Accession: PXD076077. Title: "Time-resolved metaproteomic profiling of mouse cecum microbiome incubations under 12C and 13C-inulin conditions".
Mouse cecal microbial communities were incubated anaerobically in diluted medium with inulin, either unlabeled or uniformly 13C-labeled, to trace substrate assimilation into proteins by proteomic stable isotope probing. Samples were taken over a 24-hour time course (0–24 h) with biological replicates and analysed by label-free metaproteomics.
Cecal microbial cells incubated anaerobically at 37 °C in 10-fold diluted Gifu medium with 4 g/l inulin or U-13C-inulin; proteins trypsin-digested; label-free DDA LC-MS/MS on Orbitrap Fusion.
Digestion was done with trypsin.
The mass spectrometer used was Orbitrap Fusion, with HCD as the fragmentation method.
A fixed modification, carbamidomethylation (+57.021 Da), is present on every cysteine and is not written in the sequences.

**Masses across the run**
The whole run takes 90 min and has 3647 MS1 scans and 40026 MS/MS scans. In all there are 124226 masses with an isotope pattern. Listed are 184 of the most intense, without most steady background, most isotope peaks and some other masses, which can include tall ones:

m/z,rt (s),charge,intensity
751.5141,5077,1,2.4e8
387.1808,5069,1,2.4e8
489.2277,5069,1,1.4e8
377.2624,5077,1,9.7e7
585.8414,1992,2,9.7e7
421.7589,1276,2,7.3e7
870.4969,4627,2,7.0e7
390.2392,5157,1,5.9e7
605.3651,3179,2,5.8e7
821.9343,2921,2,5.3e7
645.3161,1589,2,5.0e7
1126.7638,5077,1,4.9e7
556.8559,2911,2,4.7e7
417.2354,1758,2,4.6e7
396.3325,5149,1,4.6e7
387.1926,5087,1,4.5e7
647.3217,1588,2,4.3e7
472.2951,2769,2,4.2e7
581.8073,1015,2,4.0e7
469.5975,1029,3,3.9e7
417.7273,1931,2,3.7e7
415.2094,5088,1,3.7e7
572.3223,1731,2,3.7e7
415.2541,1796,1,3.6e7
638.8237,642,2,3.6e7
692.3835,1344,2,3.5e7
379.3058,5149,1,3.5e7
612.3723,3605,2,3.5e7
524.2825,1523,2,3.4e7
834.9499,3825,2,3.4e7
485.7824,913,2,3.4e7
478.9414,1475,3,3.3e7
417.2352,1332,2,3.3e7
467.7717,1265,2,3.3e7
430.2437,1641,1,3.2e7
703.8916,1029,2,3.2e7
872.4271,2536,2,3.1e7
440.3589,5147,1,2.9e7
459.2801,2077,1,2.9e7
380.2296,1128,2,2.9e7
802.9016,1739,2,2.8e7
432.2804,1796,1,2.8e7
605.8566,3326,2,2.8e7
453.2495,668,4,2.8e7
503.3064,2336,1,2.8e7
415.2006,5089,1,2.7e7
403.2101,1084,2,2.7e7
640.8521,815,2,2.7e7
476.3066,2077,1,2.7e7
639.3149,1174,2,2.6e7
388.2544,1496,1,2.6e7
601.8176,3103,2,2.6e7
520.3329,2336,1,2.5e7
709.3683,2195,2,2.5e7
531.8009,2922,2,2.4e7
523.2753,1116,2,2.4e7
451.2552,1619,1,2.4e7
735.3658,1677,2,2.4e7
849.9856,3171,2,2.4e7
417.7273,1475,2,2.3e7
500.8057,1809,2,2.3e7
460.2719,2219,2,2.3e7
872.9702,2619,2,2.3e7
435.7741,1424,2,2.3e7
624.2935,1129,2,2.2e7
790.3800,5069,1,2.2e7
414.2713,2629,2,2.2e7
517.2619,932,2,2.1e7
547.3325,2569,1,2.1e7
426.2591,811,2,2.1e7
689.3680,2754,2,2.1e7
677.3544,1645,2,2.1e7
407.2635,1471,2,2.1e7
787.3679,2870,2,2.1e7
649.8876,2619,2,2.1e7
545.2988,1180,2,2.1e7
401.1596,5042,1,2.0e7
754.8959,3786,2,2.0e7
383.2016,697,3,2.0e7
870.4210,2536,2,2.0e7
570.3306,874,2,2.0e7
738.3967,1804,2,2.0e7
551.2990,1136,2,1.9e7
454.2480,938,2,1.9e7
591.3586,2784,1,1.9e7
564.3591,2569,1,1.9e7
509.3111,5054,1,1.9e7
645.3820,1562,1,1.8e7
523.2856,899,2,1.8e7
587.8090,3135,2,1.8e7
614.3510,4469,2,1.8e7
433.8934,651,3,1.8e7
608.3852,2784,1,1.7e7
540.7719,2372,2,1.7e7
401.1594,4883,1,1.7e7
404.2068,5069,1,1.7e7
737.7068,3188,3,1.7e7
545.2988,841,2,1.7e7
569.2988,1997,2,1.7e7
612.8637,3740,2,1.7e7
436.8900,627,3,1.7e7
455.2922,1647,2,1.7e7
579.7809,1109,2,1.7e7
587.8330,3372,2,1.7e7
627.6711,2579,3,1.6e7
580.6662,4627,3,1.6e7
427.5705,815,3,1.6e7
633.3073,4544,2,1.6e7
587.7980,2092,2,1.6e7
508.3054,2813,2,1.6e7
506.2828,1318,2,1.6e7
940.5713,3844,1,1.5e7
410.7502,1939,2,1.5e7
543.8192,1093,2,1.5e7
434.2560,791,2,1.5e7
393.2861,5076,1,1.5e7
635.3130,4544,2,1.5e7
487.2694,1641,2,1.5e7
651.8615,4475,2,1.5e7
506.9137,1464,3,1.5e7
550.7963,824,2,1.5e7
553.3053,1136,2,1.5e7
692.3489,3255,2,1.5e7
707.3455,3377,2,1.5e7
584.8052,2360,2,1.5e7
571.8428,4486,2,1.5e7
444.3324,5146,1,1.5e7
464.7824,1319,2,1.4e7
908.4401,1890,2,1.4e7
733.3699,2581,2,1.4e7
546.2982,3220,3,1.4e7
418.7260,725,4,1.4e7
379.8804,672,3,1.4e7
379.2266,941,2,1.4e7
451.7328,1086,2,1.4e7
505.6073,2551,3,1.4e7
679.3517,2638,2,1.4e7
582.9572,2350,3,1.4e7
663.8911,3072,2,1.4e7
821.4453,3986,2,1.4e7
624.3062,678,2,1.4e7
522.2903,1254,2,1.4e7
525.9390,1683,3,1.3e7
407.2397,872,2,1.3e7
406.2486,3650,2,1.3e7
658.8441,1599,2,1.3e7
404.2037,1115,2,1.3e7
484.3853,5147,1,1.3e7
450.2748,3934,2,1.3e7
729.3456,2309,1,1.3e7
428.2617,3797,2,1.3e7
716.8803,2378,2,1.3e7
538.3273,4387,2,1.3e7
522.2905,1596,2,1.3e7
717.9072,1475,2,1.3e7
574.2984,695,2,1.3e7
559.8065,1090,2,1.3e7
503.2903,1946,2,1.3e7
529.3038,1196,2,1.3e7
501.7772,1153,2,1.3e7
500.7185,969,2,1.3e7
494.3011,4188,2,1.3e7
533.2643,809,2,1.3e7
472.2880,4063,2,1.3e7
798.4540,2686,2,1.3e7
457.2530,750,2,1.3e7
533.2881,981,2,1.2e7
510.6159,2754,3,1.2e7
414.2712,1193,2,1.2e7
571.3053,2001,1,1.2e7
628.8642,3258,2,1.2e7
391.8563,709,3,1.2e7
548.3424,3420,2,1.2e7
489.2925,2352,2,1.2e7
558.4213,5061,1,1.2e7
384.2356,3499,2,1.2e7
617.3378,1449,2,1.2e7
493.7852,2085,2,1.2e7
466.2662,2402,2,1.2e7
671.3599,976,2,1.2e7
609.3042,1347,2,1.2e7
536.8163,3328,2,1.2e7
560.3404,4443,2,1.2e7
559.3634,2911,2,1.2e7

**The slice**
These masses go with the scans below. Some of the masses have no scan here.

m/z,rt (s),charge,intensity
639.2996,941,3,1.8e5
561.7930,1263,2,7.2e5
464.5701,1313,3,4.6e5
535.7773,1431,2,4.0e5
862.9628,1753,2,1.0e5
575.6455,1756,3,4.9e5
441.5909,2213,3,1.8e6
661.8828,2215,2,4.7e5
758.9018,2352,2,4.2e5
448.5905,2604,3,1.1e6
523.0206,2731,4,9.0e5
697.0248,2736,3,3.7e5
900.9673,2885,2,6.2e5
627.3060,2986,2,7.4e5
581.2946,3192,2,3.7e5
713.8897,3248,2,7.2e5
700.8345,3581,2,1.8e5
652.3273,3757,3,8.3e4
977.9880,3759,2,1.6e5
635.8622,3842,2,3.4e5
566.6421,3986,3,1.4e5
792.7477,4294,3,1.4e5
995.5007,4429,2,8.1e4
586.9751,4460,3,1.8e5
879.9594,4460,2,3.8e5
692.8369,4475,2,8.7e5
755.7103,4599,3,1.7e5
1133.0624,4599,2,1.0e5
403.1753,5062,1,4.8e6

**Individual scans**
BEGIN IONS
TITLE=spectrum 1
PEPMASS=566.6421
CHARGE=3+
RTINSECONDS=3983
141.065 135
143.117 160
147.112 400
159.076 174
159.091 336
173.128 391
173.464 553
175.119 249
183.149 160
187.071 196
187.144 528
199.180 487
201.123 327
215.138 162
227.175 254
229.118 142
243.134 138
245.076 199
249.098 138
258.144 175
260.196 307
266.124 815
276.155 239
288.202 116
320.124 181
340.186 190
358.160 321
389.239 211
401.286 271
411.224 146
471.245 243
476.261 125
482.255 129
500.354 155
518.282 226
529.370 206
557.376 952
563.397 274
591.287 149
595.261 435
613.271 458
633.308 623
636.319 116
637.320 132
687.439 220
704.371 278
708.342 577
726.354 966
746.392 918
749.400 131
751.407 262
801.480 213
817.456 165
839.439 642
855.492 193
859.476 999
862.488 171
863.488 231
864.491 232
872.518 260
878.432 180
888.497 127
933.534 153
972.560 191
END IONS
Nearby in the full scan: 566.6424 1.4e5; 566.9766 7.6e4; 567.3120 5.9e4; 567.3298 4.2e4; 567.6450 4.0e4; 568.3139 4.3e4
Top candidate: HQPYSLILLDEIEK
Confidence: near certain, 99%
Peak labels: y7+ 859.476, b6+ 726.354, y6+ 746.392, b2+ 266.124, b7+ 839.439, y5+ 633.308, b6-H2O+ 708.342, internal LI-CO 199.180, b5+ 613.271, b5-H2O+ 595.261, y1+ 147.112, internal SL-CO 173.128, internal SL 201.123, internal LDE 358.160, internal LI 227.175, internal LLDE 471.245, y2+ 276.155, y4+ 518.282, y3+ 389.239, internal DE 245.076, y8+ 972.560, y2-H2O+ 258.144, internal EI-CO 215.138, internal LD 229.118, b2-NH3+ 249.098, internal EI 243.134

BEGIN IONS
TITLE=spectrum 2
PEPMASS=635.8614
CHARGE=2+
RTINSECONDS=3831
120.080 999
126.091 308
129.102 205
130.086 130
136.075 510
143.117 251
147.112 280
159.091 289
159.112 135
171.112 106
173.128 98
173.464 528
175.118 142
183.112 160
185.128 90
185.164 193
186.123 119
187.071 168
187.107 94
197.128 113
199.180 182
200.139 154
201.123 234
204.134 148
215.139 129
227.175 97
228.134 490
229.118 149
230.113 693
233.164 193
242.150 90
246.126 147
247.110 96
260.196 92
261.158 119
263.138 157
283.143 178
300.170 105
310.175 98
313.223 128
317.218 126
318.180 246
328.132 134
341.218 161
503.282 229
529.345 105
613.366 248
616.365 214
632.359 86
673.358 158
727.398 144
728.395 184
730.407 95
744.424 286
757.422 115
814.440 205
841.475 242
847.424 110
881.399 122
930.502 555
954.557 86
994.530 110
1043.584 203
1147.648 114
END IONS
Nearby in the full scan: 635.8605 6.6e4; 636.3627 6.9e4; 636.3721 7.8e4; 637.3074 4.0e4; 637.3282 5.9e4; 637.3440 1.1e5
Top candidate: AGVLWQIGELGK
Confidence: near certain, 99%
Peak labels: y8+ 930.502, b3+ 228.134, immonium W 159.091, y7+ 744.424, y1+ 147.112, y5+ 503.282, y6+ 616.365, y1-H2O+ 129.102, y9+ 1043.584, b4+ 341.218, a3+ 200.139, y2+ 204.134, y7-NH3+ 727.398, y1-NH3+ 130.086, a4+ 313.223, y3+ 317.218, y2-H2O+ 186.123, y6-NH3++ 300.170, y2-NH3+ 187.107

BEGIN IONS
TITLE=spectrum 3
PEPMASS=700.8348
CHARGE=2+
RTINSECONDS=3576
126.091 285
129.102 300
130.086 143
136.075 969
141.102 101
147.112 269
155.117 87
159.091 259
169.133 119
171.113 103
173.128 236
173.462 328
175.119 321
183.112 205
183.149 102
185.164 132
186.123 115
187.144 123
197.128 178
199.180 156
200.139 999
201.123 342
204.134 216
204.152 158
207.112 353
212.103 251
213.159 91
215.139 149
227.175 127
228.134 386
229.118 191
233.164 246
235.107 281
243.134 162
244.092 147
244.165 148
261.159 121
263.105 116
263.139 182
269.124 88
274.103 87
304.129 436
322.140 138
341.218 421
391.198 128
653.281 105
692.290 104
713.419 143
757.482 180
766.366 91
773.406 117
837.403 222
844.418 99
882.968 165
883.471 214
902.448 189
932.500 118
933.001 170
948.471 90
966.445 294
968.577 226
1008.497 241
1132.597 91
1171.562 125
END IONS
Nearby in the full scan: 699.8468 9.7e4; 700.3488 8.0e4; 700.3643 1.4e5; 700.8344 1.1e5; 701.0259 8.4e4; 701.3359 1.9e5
Top candidate: SSFLEAIM[+15.9949]EETK
Confidence: very likely, 90%
Peak labels: b3-H2O+ 304.129, y1-H2O+ 129.102, y8+ 966.445, y1+ 147.112, y7+ 837.403, y8-CH4SO+ 902.448, y1-NH3+ 130.086, b3+ 322.140, y7-CH4SO+ 773.406, y5+ 653.281, y6+ 766.366

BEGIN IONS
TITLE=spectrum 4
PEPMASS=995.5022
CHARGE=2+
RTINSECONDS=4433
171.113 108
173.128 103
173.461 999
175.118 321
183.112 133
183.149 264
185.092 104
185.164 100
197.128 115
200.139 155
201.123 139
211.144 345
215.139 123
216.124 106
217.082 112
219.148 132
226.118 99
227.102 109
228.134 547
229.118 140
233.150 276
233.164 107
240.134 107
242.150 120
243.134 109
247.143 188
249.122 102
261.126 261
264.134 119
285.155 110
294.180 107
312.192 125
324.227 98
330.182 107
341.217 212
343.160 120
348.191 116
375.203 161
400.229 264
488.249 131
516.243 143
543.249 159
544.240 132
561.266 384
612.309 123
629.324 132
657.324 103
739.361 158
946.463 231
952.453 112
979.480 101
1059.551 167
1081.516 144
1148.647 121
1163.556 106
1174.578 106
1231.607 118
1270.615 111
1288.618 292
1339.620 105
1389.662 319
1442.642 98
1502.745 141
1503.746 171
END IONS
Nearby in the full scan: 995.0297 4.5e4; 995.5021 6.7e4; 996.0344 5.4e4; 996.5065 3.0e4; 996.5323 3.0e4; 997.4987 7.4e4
Top candidate: LNIM[+15.9949]LTGGDLPDSMILDR
Confidence: near certain, 99%
Peak labels: b2+ 228.134, y1+ 175.118, y13+ 1389.662, y12+ 1288.618, y8+ 946.463, b3+ 341.217, y14+ 13C 1503.746, y9+ 1059.551, a2+ 200.139, y14+ 1502.745, internal PDSMI 544.240, b4+ 488.249, internal GGDL 343.160, y11+ 1231.607, y12-H2O+ 1270.615, y10+ 1174.578, internal PDSMIL 657.324

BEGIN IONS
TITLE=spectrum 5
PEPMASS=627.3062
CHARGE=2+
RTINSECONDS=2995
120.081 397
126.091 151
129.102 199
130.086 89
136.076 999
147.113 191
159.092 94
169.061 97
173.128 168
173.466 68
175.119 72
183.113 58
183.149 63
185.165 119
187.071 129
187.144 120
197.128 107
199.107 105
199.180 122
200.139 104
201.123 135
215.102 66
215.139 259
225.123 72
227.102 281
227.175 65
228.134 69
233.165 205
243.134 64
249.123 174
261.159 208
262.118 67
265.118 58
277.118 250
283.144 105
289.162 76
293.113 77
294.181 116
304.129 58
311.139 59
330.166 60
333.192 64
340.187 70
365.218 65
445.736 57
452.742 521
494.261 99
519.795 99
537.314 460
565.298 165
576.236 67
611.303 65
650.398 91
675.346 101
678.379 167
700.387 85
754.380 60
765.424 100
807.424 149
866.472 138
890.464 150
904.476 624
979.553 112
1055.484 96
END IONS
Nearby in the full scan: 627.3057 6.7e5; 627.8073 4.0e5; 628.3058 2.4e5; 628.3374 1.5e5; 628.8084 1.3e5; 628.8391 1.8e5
Top candidate: EGYPEIAEAFK
Confidence: near certain, 99%
Peak labels: immonium Y 136.076, y8+ 904.476, y8++ 452.742, immonium F 120.081, internal PE 227.102, internal EI-CO 215.139, y1-H2O+ 129.102, y1+ 147.113, y6+ 678.379, y5+ 565.298, y7+ 807.424, b2+ 187.071, y2+ 294.181, internal PE-CO 199.107, y4+ 494.261, b2-H2O+ 169.061, y1-NH3+ 130.086, internal EI-H2O 225.123, internal PEI 340.187, internal PEIAEA 611.303, y3+ 365.218, internal EI 243.134

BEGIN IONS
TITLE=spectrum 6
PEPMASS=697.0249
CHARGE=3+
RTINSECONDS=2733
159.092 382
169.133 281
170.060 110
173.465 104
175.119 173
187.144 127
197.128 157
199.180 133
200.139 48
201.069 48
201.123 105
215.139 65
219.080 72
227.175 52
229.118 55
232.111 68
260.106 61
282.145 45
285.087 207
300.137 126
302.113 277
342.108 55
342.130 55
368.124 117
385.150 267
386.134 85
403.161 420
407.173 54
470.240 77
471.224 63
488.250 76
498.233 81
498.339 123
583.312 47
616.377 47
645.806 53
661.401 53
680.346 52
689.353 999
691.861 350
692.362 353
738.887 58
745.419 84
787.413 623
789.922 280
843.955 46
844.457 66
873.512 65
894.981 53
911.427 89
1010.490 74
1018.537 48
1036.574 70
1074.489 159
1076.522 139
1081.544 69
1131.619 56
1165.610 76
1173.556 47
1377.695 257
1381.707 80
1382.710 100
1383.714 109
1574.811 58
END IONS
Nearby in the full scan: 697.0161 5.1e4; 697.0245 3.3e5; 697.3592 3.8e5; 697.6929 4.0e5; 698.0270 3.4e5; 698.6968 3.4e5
Top candidate: WDTIPVPDEYKEEALKR
Confidence: near certain, 99%
Peak labels: y11++ 689.353, y13++ 787.413, b3+ 403.161, immonium W 159.092, internal PV-CO 169.133, b2+ 302.113, b3-H2O+ 385.150, y11+ 1377.695, y1+ 175.119, internal PV 197.128, internal TI-CO 187.144, y6+ 745.419, b4-H2O+ 498.233, y9+ 1165.610, y8+ 1036.574, y14++ 13C 844.457, internal TI 215.139, y7+ 873.512, y12++ 738.887, internal PDE 342.130, y11-H2O++ 680.346, y3-NH3++ 200.139, y9++ 583.312, y5+ 616.377, y14++ 843.955

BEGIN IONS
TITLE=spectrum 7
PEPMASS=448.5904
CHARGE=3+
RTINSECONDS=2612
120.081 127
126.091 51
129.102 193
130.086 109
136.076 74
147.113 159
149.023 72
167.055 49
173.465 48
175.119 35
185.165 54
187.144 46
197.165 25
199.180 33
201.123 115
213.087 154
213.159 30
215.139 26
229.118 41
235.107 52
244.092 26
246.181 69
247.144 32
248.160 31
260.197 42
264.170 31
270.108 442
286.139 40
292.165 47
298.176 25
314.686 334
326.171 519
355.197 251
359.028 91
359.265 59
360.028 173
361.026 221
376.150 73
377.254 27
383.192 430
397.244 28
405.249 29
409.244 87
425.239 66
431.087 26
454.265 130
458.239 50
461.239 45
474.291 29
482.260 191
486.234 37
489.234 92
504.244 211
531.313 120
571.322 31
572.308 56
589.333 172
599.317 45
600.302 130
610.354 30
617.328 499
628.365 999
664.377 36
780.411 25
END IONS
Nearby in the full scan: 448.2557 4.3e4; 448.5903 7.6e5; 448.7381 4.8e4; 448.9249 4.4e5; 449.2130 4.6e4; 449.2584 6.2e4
Top candidate: no peptide assigned

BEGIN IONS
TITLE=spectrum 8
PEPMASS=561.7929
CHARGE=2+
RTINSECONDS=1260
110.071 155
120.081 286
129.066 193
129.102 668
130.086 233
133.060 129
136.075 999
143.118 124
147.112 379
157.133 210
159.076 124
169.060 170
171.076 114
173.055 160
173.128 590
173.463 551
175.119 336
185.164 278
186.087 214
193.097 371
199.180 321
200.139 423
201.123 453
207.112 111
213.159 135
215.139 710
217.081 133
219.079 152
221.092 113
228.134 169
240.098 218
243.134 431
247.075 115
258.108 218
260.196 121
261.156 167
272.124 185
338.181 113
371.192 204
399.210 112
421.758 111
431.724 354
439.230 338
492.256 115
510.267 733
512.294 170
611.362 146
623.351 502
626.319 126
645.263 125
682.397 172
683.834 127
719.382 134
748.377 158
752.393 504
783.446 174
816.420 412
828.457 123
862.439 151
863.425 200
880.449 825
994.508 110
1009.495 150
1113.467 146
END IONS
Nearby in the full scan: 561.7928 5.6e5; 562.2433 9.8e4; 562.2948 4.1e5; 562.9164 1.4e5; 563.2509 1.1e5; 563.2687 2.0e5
Top candidate: LEQEIATYR
Confidence: near certain, 99%
Peak labels: immonium Y 136.075, y7+ 880.449, y4+ 510.267, a2+ 215.139, y6+ 752.393, y5+ 623.351, b2+ 243.134, y7-H2O++ 431.724, y3+ 439.230, y1+ 175.119, b3+ 371.192, y7-NH3+ 863.425, y7-H2O+ 862.439, y8+ 1009.495, y4-H2O+ 492.256, y2+ 338.181

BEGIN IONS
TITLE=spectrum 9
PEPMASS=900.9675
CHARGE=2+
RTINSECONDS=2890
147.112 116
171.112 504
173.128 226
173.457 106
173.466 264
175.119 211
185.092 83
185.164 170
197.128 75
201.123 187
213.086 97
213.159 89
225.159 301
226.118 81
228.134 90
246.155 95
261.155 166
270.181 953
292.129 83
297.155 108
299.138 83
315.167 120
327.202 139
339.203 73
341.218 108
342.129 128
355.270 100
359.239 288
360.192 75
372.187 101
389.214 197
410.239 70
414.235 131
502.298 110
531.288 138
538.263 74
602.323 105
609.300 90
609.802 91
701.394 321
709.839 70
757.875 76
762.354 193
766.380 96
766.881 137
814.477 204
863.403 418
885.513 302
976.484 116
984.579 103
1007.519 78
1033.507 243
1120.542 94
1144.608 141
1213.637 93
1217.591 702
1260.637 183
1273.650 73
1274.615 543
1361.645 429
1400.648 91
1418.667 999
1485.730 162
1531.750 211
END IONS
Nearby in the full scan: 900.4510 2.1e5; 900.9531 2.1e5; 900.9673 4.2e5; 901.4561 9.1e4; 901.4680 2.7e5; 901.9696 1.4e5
Top candidate: VAVIGSGPSGLTCAGDLAR
Confidence: near certain, 99%
Peak labels: y15+ 1418.667, b3+ 270.181, y12+ 1217.591, y13+ 1274.615, b2+ 171.112, y14+ 1361.645, y8+ 863.403, y3+ 359.239, y10+ 1033.507, y16+ 1531.750, y1+ 175.119, y7+ 762.354, internal VI-CO 185.164, y5+ 531.288, y16++ 13C 766.881, internal IGSG 315.167, y9+ 976.484, internal AVIG 341.218, y6+ 602.323, y16++ 766.380, y2+ 246.155, y11+ 1120.542, y15-H2O+ 1400.648, y12++ 13C 609.802, y12++ 609.300, internal VI 213.159, internal PS 185.092, y15++ 709.839

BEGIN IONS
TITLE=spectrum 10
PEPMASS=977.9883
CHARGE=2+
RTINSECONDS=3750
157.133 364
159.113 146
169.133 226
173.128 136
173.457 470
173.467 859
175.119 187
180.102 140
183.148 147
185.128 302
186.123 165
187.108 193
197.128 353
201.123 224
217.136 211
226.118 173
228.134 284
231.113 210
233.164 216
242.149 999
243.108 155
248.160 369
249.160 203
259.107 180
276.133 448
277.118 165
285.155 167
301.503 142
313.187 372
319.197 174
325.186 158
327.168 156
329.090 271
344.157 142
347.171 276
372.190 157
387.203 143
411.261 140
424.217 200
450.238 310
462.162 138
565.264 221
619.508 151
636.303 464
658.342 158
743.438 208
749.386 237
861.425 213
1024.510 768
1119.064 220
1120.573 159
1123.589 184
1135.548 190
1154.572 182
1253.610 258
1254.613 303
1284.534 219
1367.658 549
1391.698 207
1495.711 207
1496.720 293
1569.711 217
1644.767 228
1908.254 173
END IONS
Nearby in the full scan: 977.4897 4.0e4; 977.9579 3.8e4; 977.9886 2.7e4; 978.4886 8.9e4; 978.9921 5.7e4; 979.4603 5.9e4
Top candidate: AIGAFQNTQFQLADMATK
Confidence: near certain, 99%
Peak labels: b3+ 242.149, y9+ 1024.510, y12+ 1367.658, y6+ 636.303, internal GAF 276.133, b4+ 313.187, y2+ 248.160, a2+ 157.133, y4+ 450.238, y11+ 13C 1254.613, b2+ 185.128, y13+ 13C 1496.720, internal AFQ 347.171, y11+ 1253.610, y7+ 749.386, y5+ 565.264, y13+ 1495.711, y10-NH3+ 1135.548, y3+ 319.197, internal QNT 344.157

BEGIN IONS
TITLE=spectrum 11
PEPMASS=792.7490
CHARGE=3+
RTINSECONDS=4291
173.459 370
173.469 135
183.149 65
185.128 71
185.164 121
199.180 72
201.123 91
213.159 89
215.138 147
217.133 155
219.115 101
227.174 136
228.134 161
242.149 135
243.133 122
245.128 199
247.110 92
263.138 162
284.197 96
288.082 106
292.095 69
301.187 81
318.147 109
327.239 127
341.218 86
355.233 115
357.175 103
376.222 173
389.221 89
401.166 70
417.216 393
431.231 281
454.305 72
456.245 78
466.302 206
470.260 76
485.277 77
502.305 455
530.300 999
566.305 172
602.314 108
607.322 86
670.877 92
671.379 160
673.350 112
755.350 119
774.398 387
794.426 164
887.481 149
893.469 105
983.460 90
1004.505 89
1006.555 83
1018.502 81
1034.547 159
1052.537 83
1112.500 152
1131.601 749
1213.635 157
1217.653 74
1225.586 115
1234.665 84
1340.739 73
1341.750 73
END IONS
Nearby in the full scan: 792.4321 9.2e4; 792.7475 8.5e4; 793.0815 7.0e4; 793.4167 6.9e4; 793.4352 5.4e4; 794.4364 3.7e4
Top candidate: ELSSATTTNINLPFITATAEGPK
Confidence: very likely, 90%
Peak labels: internal PFITA 530.300, y11+ 1131.601, y8+ 774.398, y11++ 566.305, y10+ 1034.547, y9+ 887.481, a2+ 215.138, b2+ 243.133, y7+ 673.350, y6+ 602.314, internal INL 341.218, y3+ 301.187, b10+ 1018.502

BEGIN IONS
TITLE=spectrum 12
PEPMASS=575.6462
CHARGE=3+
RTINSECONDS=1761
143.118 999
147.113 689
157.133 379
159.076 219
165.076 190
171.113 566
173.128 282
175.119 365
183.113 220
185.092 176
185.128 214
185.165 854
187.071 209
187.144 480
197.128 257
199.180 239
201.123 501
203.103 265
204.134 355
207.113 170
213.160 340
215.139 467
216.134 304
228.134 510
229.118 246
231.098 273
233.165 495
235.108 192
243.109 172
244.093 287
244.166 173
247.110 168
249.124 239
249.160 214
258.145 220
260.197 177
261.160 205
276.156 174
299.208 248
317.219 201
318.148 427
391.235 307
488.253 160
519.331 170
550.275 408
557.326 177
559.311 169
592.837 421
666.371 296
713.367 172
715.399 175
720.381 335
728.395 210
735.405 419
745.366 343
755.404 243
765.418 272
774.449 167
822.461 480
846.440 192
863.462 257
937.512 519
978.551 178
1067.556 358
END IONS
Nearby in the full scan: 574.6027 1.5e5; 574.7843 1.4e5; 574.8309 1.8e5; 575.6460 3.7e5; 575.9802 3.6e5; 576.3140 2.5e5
Top candidate: SKETIVGFQTDKPFK
Confidence: near certain, 99%
Peak labels: y1+ 147.113, y6+ 735.405, y9+ 1067.556, y3+ 391.235, b2+ 216.134, y7+ 863.462, y13++ 755.404, y7-NH3+ 846.440, b7+ 715.399, y4+ 519.331, b5+ 559.311

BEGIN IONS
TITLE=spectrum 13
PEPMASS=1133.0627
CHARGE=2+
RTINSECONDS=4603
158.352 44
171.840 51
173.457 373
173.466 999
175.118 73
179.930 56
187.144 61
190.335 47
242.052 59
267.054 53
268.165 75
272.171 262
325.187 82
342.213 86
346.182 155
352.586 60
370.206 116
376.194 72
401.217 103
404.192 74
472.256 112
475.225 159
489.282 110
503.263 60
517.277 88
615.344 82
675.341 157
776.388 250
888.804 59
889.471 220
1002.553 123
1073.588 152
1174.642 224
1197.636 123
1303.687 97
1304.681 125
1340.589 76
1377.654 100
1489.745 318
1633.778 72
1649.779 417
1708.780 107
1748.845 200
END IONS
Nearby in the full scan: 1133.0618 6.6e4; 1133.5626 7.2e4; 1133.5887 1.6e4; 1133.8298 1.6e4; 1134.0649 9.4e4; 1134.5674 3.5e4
Top candidate: LGAGAFVCGEETALLTSIEGNR
Confidence: near certain, 99%
Peak labels: y15+ 1649.779, b15+ 1489.745, y11+ 1174.642, y8+ 889.471, y16+ 1748.845, y4+ 475.225, y6+ 675.341, y3+ 346.182, y10+ 1073.588, y12+ 13C 1304.681, y9+ 1002.553, b5+ 370.206, a6+ 489.282, y12+ 1303.687, b6+ 517.277, a5+ 342.213, y1+ 175.118

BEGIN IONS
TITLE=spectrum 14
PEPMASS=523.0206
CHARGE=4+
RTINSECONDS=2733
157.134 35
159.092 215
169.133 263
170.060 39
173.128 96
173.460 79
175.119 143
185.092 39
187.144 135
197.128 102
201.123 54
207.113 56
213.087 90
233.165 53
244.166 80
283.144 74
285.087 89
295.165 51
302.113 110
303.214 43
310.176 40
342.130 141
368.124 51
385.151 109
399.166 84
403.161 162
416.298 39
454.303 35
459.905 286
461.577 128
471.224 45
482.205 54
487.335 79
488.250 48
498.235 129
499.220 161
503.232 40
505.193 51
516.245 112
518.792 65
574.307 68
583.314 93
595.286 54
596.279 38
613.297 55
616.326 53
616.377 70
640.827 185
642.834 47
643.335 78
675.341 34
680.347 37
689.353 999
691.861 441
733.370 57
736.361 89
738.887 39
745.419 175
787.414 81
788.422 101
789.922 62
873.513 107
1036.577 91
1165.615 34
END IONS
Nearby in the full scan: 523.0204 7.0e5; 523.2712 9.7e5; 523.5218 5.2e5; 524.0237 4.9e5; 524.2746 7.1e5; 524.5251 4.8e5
Same neutral mass as scan 6, in a different charge state and at about the same time. Recurring here: scan 6's y6+, y7+, y8+, y9+, y9++, y11++, y12++ and y13++.
Top candidate: WDTIPVPDEYKEEALKR
Confidence: near certain, 99%
Peak labels: y11++ 689.353, y11+++ 459.905, internal PV-CO 169.133, immonium W 159.092, y10++ 640.827, y6+ 745.419, b3+ 403.161, y1+ 175.119, internal PDE 342.130, b4-H2O+ 498.235, b4+ 516.245, b2+ 302.113, b3-H2O+ 385.151, y7+ 873.513, internal PV 197.128, y9++ 583.314, y8+ 1036.577, internal PD 213.087, y13++ 787.414, y4+ 487.335, y5+ 616.377, y9-H2O++ 574.307, y8++ 518.792, b5+ 613.297, b5-H2O+ 595.286, internal PDEY 505.193, a4+ 488.250, y2+ 303.214, y12++ 738.887, internal PD-CO 185.092, y3+ 416.298, y11-H2O++ 680.347, y9+ 1165.615

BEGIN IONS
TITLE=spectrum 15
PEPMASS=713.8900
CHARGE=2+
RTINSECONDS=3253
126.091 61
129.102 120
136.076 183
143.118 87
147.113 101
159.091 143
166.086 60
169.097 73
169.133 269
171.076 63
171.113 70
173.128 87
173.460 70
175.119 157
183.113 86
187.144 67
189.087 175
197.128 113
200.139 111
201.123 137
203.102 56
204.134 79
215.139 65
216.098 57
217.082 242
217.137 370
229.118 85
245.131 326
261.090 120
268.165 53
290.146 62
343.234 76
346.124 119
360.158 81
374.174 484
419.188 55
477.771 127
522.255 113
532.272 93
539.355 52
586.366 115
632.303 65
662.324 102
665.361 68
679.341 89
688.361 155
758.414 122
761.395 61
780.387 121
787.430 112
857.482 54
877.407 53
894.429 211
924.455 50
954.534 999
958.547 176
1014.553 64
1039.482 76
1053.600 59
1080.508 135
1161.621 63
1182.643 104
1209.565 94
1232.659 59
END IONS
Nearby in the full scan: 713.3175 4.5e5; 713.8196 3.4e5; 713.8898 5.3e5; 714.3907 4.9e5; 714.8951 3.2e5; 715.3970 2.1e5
Top candidate: IMEVPVGDQLIGR
Confidence: near certain, 99%
Peak labels: y9+ 954.534, b3+ 374.174, a2+ 217.137, b2+ 245.131, y1+ 175.119, y9++ 477.771, y7+ 758.414, y5+ 586.366, y11+ 1182.643, internal MEV 360.158, y10+ 1053.600, y8+ 857.482

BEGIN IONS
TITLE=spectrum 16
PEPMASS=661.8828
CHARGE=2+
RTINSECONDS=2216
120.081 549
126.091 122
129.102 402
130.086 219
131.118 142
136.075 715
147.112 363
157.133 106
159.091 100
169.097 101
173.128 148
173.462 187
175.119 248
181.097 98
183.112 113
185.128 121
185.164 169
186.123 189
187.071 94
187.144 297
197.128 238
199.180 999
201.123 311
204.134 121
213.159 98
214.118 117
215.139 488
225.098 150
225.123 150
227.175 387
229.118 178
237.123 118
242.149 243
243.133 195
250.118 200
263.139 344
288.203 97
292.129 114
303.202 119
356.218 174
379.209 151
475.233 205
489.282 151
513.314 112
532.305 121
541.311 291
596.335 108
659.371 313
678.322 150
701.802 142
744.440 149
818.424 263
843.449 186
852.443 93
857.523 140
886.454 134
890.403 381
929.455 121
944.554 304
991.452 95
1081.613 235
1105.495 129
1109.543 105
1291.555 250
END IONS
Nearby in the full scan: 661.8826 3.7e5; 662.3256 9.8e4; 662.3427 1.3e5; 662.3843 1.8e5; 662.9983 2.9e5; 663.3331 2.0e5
Top candidate: IQHSLGVVWGVK
Confidence: near certain, 98%
Peak labels: y1-H2O+ 129.102, y1+ 147.112, y9+ 944.554, y10++ 541.311, b2+ 242.149, y10+ 1081.613, y1-NH3+ 130.086, b3+ 379.209, y4+ 489.282, b2-NH3+ 225.123, y7+ 744.440, y8+ 857.523, y10-H2O++ 532.305, y3+ 303.202, y11-H2O++ 596.335, immonium W 159.091

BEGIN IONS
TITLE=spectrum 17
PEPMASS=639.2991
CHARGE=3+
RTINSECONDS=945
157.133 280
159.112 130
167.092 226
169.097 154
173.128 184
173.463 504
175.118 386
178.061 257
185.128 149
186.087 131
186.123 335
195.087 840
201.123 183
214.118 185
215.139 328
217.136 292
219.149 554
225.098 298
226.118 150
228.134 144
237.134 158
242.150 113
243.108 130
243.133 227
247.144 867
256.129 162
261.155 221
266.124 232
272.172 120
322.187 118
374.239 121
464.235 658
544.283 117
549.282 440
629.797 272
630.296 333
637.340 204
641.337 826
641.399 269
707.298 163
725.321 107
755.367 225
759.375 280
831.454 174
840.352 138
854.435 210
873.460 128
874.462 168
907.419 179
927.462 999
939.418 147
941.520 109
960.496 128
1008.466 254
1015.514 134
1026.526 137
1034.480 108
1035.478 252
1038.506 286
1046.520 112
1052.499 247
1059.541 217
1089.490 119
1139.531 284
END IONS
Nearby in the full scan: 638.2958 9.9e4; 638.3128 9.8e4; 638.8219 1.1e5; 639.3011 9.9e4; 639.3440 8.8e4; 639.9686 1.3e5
Top candidate: unidentified

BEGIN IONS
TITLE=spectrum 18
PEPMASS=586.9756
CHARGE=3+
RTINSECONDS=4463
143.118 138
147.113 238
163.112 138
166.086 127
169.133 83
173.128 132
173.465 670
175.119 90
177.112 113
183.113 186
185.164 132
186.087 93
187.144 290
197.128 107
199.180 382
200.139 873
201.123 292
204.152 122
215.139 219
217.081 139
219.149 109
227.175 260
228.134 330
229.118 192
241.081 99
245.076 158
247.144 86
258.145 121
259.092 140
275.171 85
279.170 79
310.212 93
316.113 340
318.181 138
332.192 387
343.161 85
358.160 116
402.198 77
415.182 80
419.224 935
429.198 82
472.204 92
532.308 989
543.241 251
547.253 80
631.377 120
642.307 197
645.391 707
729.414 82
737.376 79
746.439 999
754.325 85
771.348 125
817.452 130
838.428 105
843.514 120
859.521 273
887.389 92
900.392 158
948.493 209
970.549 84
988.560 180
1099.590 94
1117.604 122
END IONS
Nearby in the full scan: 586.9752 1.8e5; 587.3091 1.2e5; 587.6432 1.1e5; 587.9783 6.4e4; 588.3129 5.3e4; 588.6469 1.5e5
Top candidate: NLDEAVEELTLISGQK
Confidence: near certain, 99%
Peak labels: y7+ 746.439, y5+ 532.308, y4+ 419.224, a2+ 200.139, y6+ 645.391, y3+ 332.192, internal LI-CO 199.180, internal DEA 316.113, b2+ 228.134, internal IS 201.123, internal LT-CO 187.144, y8+ 859.521, internal LI 227.175, b5+ 543.241, y1+ 147.113, internal LT 215.139, b6+ 642.307, internal LD 229.118, internal IS-H2O 183.113, y9+ 988.560, b8+ 900.392, internal DE 245.076, internal EE 259.092, internal DE-CO 217.081, internal IS-CO 173.128, b7+ 771.348, y10+ 1117.604, y2-NH3+ 258.145, internal LDE 358.160, internal LT-H2O 197.128, internal EE-H2O 241.081, y10-H2O+ 1099.590, internal GQ 186.087, b4+ 472.204, y2+ 275.171, b3+ 343.161, b7-NH3+ 754.325, y9-H2O+ 970.549, internal LDEA 429.198, y7-NH3+ 729.414, internal DEAV 415.182, y4-NH3+ 402.198

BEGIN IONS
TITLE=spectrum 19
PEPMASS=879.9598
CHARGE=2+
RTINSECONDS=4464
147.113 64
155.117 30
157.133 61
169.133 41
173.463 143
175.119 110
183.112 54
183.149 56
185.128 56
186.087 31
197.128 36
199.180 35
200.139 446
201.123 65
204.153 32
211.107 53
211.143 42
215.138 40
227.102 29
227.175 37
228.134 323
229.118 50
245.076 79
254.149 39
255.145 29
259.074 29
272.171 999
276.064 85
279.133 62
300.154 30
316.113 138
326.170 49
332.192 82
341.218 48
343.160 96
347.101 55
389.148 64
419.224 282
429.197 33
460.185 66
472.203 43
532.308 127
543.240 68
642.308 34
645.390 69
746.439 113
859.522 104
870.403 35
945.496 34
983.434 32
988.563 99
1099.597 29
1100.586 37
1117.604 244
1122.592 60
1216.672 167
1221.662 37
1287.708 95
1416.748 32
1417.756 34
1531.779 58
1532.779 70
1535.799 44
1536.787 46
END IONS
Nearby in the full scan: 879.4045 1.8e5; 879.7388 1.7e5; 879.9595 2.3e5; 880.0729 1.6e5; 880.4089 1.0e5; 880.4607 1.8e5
The same neutral mass as scan 18, at another charge and at about the same time. The peaks in common include that scan's y3+, y4+, y5+, y6+, y7+, y8+, y9+ and y10+.
Top candidate: NLDEAVEELTLISGQK
Confidence: near certain, 99%
Peak labels: a2+ 200.139, b2+ 228.134, y4+ 419.224, y10+ 1117.604, y11+ 1216.672, internal DEA 316.113, y5+ 532.308, y7+ 746.439, y8+ 859.522, y9+ 988.563, b3+ 343.160, y12+ 1287.708, y3+ 332.192, internal DE 245.076, y14+ 13C 1532.779, y6+ 645.390, b5+ 543.240, internal IS 201.123, y1+ 147.113, y14+ 1531.779, internal IS-H2O 183.112, b2-NH3+ 211.107, internal LD 229.118, b4+ 472.203, internal LT 215.138, y10-NH3+ 1100.586, internal LI 227.175, internal LT-H2O 197.128, internal LI-CO 199.180, y13+ 13C 1417.756, b6+ 642.308, internal LDEA 429.197, y13+ 1416.748, internal GQ 186.087, internal EAV 300.154, y10-H2O+ 1099.597

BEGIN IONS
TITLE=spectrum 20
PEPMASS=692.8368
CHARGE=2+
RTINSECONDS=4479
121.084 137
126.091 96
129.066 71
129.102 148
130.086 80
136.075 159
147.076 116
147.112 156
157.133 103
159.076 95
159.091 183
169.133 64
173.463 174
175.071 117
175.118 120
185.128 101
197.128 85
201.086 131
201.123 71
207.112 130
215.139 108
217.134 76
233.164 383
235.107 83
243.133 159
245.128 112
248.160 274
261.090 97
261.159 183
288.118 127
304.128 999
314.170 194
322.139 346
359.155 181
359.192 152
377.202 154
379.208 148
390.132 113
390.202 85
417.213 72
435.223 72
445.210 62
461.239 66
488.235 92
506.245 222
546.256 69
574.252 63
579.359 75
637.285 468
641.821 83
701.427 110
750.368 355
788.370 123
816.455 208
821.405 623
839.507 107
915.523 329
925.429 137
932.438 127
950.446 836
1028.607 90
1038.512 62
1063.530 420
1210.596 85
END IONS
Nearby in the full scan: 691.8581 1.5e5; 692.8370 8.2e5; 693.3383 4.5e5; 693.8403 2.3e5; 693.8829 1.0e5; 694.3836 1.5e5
Relative to scan 3, this peptide measures about 16.00 Da lighter. Recurring here: that scan's b3+ and y1+. Shifted by that mass: scan 3's y5+ to 637.285, y6+ to 750.368, y7+ to 821.405, y8+ to 950.446.
Top candidate: SSFLEAIMEETK
Confidence: near certain, 99%
Peak labels: b3-H2O+ 304.128, y8+ 950.446, y7+ 821.405, y5+ 637.285, y9+ 1063.530, internal FL-CO 233.164, y6+ 750.368, b3+ 322.139, y2+ 248.160, y4+ 506.245, internal LEA 314.170, internal FL 261.159, internal LE 243.133, y1+ 147.112, y3+ 377.202, y3-H2O+ 359.192, y1-H2O+ 129.102, internal EA 201.086, internal SF-CO 207.112, y8-H2O+ 932.438, b2+ 175.071, a2+ 147.076, internal MEE 390.132, internal LE-CO 215.139, internal AI-CO 157.133, internal AI 185.128, internal ME 261.090, y4-H2O+ 488.235, internal FLE 390.202, y10+ 1210.596, internal SF 235.107, y1-NH3+ 130.086, b4-H2O+ 417.213, b4+ 435.223, b5-H2O+ 546.256, internal FLEA 461.239, internal EAIM 445.210

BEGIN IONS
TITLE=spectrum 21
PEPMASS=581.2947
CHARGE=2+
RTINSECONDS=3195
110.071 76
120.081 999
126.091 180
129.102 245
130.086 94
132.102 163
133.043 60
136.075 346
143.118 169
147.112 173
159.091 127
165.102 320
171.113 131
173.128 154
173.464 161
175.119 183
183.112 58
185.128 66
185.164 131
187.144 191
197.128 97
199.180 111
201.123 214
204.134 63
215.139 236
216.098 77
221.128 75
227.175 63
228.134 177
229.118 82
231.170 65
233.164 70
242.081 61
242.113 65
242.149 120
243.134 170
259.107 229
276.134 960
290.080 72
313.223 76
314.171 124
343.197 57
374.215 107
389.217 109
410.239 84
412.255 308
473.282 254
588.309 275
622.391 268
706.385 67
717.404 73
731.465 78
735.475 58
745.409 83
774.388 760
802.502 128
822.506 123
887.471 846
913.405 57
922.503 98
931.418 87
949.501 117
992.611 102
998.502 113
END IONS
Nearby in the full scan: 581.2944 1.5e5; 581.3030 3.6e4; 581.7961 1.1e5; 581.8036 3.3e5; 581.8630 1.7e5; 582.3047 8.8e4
Top candidate: IEALGGTCEVI
Confidence: likely, 65%
Could also be: none of these (long shot, 35%)
Peak labels: a2+ 215.139, b2+ 243.134, y1+ 132.102, b3+ 314.171, b9+ 931.418, y2+ 231.170, immonium C(cam) 133.043, b9-H2O+ 913.405

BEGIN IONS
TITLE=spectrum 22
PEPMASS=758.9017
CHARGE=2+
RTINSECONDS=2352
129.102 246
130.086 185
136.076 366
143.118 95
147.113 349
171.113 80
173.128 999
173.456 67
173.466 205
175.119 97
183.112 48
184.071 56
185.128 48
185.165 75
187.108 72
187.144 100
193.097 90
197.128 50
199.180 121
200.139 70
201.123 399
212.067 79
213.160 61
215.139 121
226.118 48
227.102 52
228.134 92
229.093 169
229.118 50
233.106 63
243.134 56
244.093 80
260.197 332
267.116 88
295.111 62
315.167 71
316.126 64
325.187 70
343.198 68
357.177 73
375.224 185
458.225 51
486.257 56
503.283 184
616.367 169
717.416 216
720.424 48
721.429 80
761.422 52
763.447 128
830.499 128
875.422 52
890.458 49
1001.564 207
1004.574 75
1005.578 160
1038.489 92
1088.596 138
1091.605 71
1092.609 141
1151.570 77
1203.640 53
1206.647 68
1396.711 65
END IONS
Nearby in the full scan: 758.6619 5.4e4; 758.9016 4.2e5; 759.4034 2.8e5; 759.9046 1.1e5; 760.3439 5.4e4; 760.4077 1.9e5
Top candidate: SLNNSGNLTLQDIK
Confidence: near certain, 99%
Peak labels: a2+ 173.128, b2+ 201.123, y1+ 147.113, y2+ 260.197, y1-H2O+ 129.102, y6+ 717.416, y9+ 1001.564, y1-NH3+ 130.086, y3+ 375.224, y4+ 503.283, internal NN 229.093, y5+ 616.367, y10+ 1088.596, y7+ 830.499, internal LT 215.139, internal LT-CO 187.144, internal LN 228.134, internal QD 244.093, internal LQD 357.177, b3+ 315.167, internal LN-CO 200.139, internal TLQ-H2O 325.187, internal TLQ 343.198, internal NNS 316.126, y4-NH3+ 486.257, internal TLQD 458.225, internal DI 229.118, internal LT-H2O 197.128, b2-H2O+ 183.112

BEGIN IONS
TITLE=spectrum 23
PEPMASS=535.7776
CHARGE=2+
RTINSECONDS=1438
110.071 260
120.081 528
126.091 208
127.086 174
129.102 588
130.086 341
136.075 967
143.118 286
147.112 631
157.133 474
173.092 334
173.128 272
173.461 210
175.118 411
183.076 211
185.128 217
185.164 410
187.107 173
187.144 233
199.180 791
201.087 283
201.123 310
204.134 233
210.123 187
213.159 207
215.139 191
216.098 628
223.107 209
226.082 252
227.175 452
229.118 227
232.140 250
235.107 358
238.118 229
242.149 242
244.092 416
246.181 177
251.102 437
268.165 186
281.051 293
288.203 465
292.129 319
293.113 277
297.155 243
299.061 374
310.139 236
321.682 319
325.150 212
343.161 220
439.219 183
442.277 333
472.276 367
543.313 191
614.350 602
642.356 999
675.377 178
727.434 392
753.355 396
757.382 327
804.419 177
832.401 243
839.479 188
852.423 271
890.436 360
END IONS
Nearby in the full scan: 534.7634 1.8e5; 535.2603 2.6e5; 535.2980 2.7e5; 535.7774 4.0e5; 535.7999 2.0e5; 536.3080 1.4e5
Top candidate: EAIDPALEGR
Confidence: very likely, 90%
Peak labels: y6+ 642.356, y1+ 175.118, a2+ 173.092, y7+ 757.382, y6++ 321.682, b2+ 201.087, y2+ 232.140, b2-H2O+ 183.076

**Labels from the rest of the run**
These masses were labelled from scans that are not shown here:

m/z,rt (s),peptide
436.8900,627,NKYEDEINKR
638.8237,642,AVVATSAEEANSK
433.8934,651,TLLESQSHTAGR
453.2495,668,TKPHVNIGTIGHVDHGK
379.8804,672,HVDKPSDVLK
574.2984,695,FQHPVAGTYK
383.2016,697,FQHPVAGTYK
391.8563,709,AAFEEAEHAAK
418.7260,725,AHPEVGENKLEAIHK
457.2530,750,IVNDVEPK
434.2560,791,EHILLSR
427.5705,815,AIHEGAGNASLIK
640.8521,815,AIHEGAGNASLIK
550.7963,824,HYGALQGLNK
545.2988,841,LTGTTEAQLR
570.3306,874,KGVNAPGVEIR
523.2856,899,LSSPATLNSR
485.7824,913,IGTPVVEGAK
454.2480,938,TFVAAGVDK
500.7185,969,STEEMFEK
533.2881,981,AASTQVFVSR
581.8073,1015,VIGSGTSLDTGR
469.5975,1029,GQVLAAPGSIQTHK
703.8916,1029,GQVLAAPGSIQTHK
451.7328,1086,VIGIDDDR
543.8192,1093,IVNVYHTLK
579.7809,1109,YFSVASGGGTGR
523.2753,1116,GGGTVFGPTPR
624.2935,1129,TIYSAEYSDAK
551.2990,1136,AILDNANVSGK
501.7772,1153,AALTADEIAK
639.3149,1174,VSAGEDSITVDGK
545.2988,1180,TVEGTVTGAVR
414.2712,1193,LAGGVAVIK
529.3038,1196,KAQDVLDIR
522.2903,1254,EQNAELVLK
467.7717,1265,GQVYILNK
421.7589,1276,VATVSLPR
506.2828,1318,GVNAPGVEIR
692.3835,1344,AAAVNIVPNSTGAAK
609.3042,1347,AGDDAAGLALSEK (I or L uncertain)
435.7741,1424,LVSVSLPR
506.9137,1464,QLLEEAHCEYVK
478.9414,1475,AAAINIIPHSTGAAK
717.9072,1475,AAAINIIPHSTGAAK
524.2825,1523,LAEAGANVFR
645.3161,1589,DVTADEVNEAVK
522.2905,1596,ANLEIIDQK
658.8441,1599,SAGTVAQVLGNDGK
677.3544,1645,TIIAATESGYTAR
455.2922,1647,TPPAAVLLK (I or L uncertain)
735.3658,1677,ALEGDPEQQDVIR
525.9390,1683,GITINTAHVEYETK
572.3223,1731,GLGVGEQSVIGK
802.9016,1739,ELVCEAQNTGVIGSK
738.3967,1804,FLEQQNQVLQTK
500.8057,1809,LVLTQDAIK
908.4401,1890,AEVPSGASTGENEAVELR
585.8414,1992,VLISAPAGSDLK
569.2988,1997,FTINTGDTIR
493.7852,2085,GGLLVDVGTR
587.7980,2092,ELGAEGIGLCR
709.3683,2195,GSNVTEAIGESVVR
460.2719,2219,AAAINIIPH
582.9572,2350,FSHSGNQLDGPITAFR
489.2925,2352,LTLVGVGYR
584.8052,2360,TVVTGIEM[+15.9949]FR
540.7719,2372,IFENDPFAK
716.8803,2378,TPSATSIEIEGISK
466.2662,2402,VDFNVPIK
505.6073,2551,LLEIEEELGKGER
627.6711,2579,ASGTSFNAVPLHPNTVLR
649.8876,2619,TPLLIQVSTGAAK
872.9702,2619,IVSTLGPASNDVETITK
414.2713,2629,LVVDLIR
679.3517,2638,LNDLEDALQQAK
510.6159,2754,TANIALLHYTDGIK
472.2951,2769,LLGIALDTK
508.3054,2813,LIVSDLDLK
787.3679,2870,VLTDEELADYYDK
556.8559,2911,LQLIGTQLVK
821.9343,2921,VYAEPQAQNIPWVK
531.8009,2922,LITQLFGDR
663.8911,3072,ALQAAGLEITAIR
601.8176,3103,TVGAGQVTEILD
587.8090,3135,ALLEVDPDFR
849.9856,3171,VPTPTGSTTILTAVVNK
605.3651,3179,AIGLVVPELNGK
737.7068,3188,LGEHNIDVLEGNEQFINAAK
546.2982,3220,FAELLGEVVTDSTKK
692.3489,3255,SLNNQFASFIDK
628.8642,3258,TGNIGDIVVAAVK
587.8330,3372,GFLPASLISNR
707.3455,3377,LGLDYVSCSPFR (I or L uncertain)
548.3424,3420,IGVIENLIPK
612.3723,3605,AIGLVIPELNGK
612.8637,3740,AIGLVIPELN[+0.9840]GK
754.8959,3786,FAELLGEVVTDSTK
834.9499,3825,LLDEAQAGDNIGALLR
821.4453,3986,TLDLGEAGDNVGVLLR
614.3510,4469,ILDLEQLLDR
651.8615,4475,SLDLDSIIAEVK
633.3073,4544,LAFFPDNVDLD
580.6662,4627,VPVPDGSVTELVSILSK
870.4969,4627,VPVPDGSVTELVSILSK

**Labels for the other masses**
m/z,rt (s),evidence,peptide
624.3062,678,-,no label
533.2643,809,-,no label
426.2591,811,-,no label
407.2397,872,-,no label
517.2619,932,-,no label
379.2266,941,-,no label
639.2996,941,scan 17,no label
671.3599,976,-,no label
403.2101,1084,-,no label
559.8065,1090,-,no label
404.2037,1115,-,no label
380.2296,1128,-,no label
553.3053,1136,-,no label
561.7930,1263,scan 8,LEQEIATYR
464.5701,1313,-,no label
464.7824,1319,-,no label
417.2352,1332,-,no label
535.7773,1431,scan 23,EAIDPALEGR
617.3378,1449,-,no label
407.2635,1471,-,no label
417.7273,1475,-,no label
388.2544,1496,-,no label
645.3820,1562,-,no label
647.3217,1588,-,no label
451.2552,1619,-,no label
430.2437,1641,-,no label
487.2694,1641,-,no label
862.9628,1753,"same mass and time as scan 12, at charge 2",SKETIVGFQTDKPFK
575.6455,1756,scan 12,SKETIVGFQTDKPFK
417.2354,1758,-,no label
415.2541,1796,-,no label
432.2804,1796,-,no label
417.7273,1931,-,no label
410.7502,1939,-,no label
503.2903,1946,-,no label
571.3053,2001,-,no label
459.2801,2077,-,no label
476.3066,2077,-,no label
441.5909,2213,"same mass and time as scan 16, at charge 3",IQHSLGVVWGVK
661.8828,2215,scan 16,IQHSLGVVWGVK
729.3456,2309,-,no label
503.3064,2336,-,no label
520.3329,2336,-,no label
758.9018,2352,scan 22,SLNNSGNLTLQDIK
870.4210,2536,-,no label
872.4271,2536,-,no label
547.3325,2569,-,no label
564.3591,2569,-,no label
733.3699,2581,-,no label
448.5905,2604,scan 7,no label
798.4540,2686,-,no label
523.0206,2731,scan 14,WDTIPVPDEYKEEALKR
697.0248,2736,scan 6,WDTIPVPDEYKEEALKR
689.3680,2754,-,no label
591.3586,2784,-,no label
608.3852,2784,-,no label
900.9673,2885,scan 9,VAVIGSGPSGLTCAGDLAR
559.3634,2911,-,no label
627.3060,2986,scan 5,EGYPEIAEAFK
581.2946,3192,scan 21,IEALGGTCEVI (uncertain)
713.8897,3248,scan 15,IMEVPVGDQLIGR
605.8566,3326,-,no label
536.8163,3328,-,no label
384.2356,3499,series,"likely a PEG-type polymer or detergent, in a series with steps of C2H4O"
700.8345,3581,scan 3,SSFLEAIM[+15.9949]EETK
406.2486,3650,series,"likely a PEG-type polymer or detergent, in a series with steps of C2H4O"
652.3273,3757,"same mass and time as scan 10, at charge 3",AIGAFQNTQFQLADMATK
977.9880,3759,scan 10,AIGAFQNTQFQLADMATK
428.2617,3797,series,"likely a PEG-type polymer or detergent, in a series with steps of C2H4O"
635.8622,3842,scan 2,AGVLWQIGELGK
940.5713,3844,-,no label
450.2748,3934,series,"likely a PEG-type polymer or detergent, in a series with steps of C2H4O"
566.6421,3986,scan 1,HQPYSLILLDEIEK
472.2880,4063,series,"likely a PEG-type polymer or detergent, in a series with steps of C2H4O"
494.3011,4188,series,"likely a PEG-type polymer or detergent, in a series with steps of C2H4O"
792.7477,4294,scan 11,ELSSATTTNINLPFITATAEGPK
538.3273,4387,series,"likely a PEG-type polymer or detergent, in a series with steps of C2H4O"
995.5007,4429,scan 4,LNIM[+15.9949]LTGGDLPDSMILDR
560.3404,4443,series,"likely a PEG-type polymer or detergent, in a series with steps of C2H4O"
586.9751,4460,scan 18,NLDEAVEELTLISGQK
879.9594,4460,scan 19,NLDEAVEELTLISGQK
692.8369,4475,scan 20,SSFLEAIMEETK
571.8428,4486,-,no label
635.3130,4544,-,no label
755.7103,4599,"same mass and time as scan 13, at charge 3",LGAGAFVCGEETALLTSIEGNR
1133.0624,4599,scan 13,LGAGAFVCGEETALLTSIEGNR
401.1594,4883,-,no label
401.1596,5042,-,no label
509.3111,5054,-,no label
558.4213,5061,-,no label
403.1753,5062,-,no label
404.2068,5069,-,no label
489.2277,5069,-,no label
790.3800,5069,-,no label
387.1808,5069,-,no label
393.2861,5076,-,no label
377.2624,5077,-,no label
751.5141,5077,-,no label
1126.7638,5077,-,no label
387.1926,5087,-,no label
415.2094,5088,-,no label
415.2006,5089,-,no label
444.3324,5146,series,"likely a PEG-type polymer or detergent, in a series with steps of C2H4O"
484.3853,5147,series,"likely a PEG-type polymer or detergent, in a series with steps of C2H4O"
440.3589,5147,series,"likely a PEG-type polymer or detergent, in a series with steps of C2H4O"
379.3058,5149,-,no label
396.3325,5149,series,"likely a PEG-type polymer or detergent, in a series with steps of C2H4O"
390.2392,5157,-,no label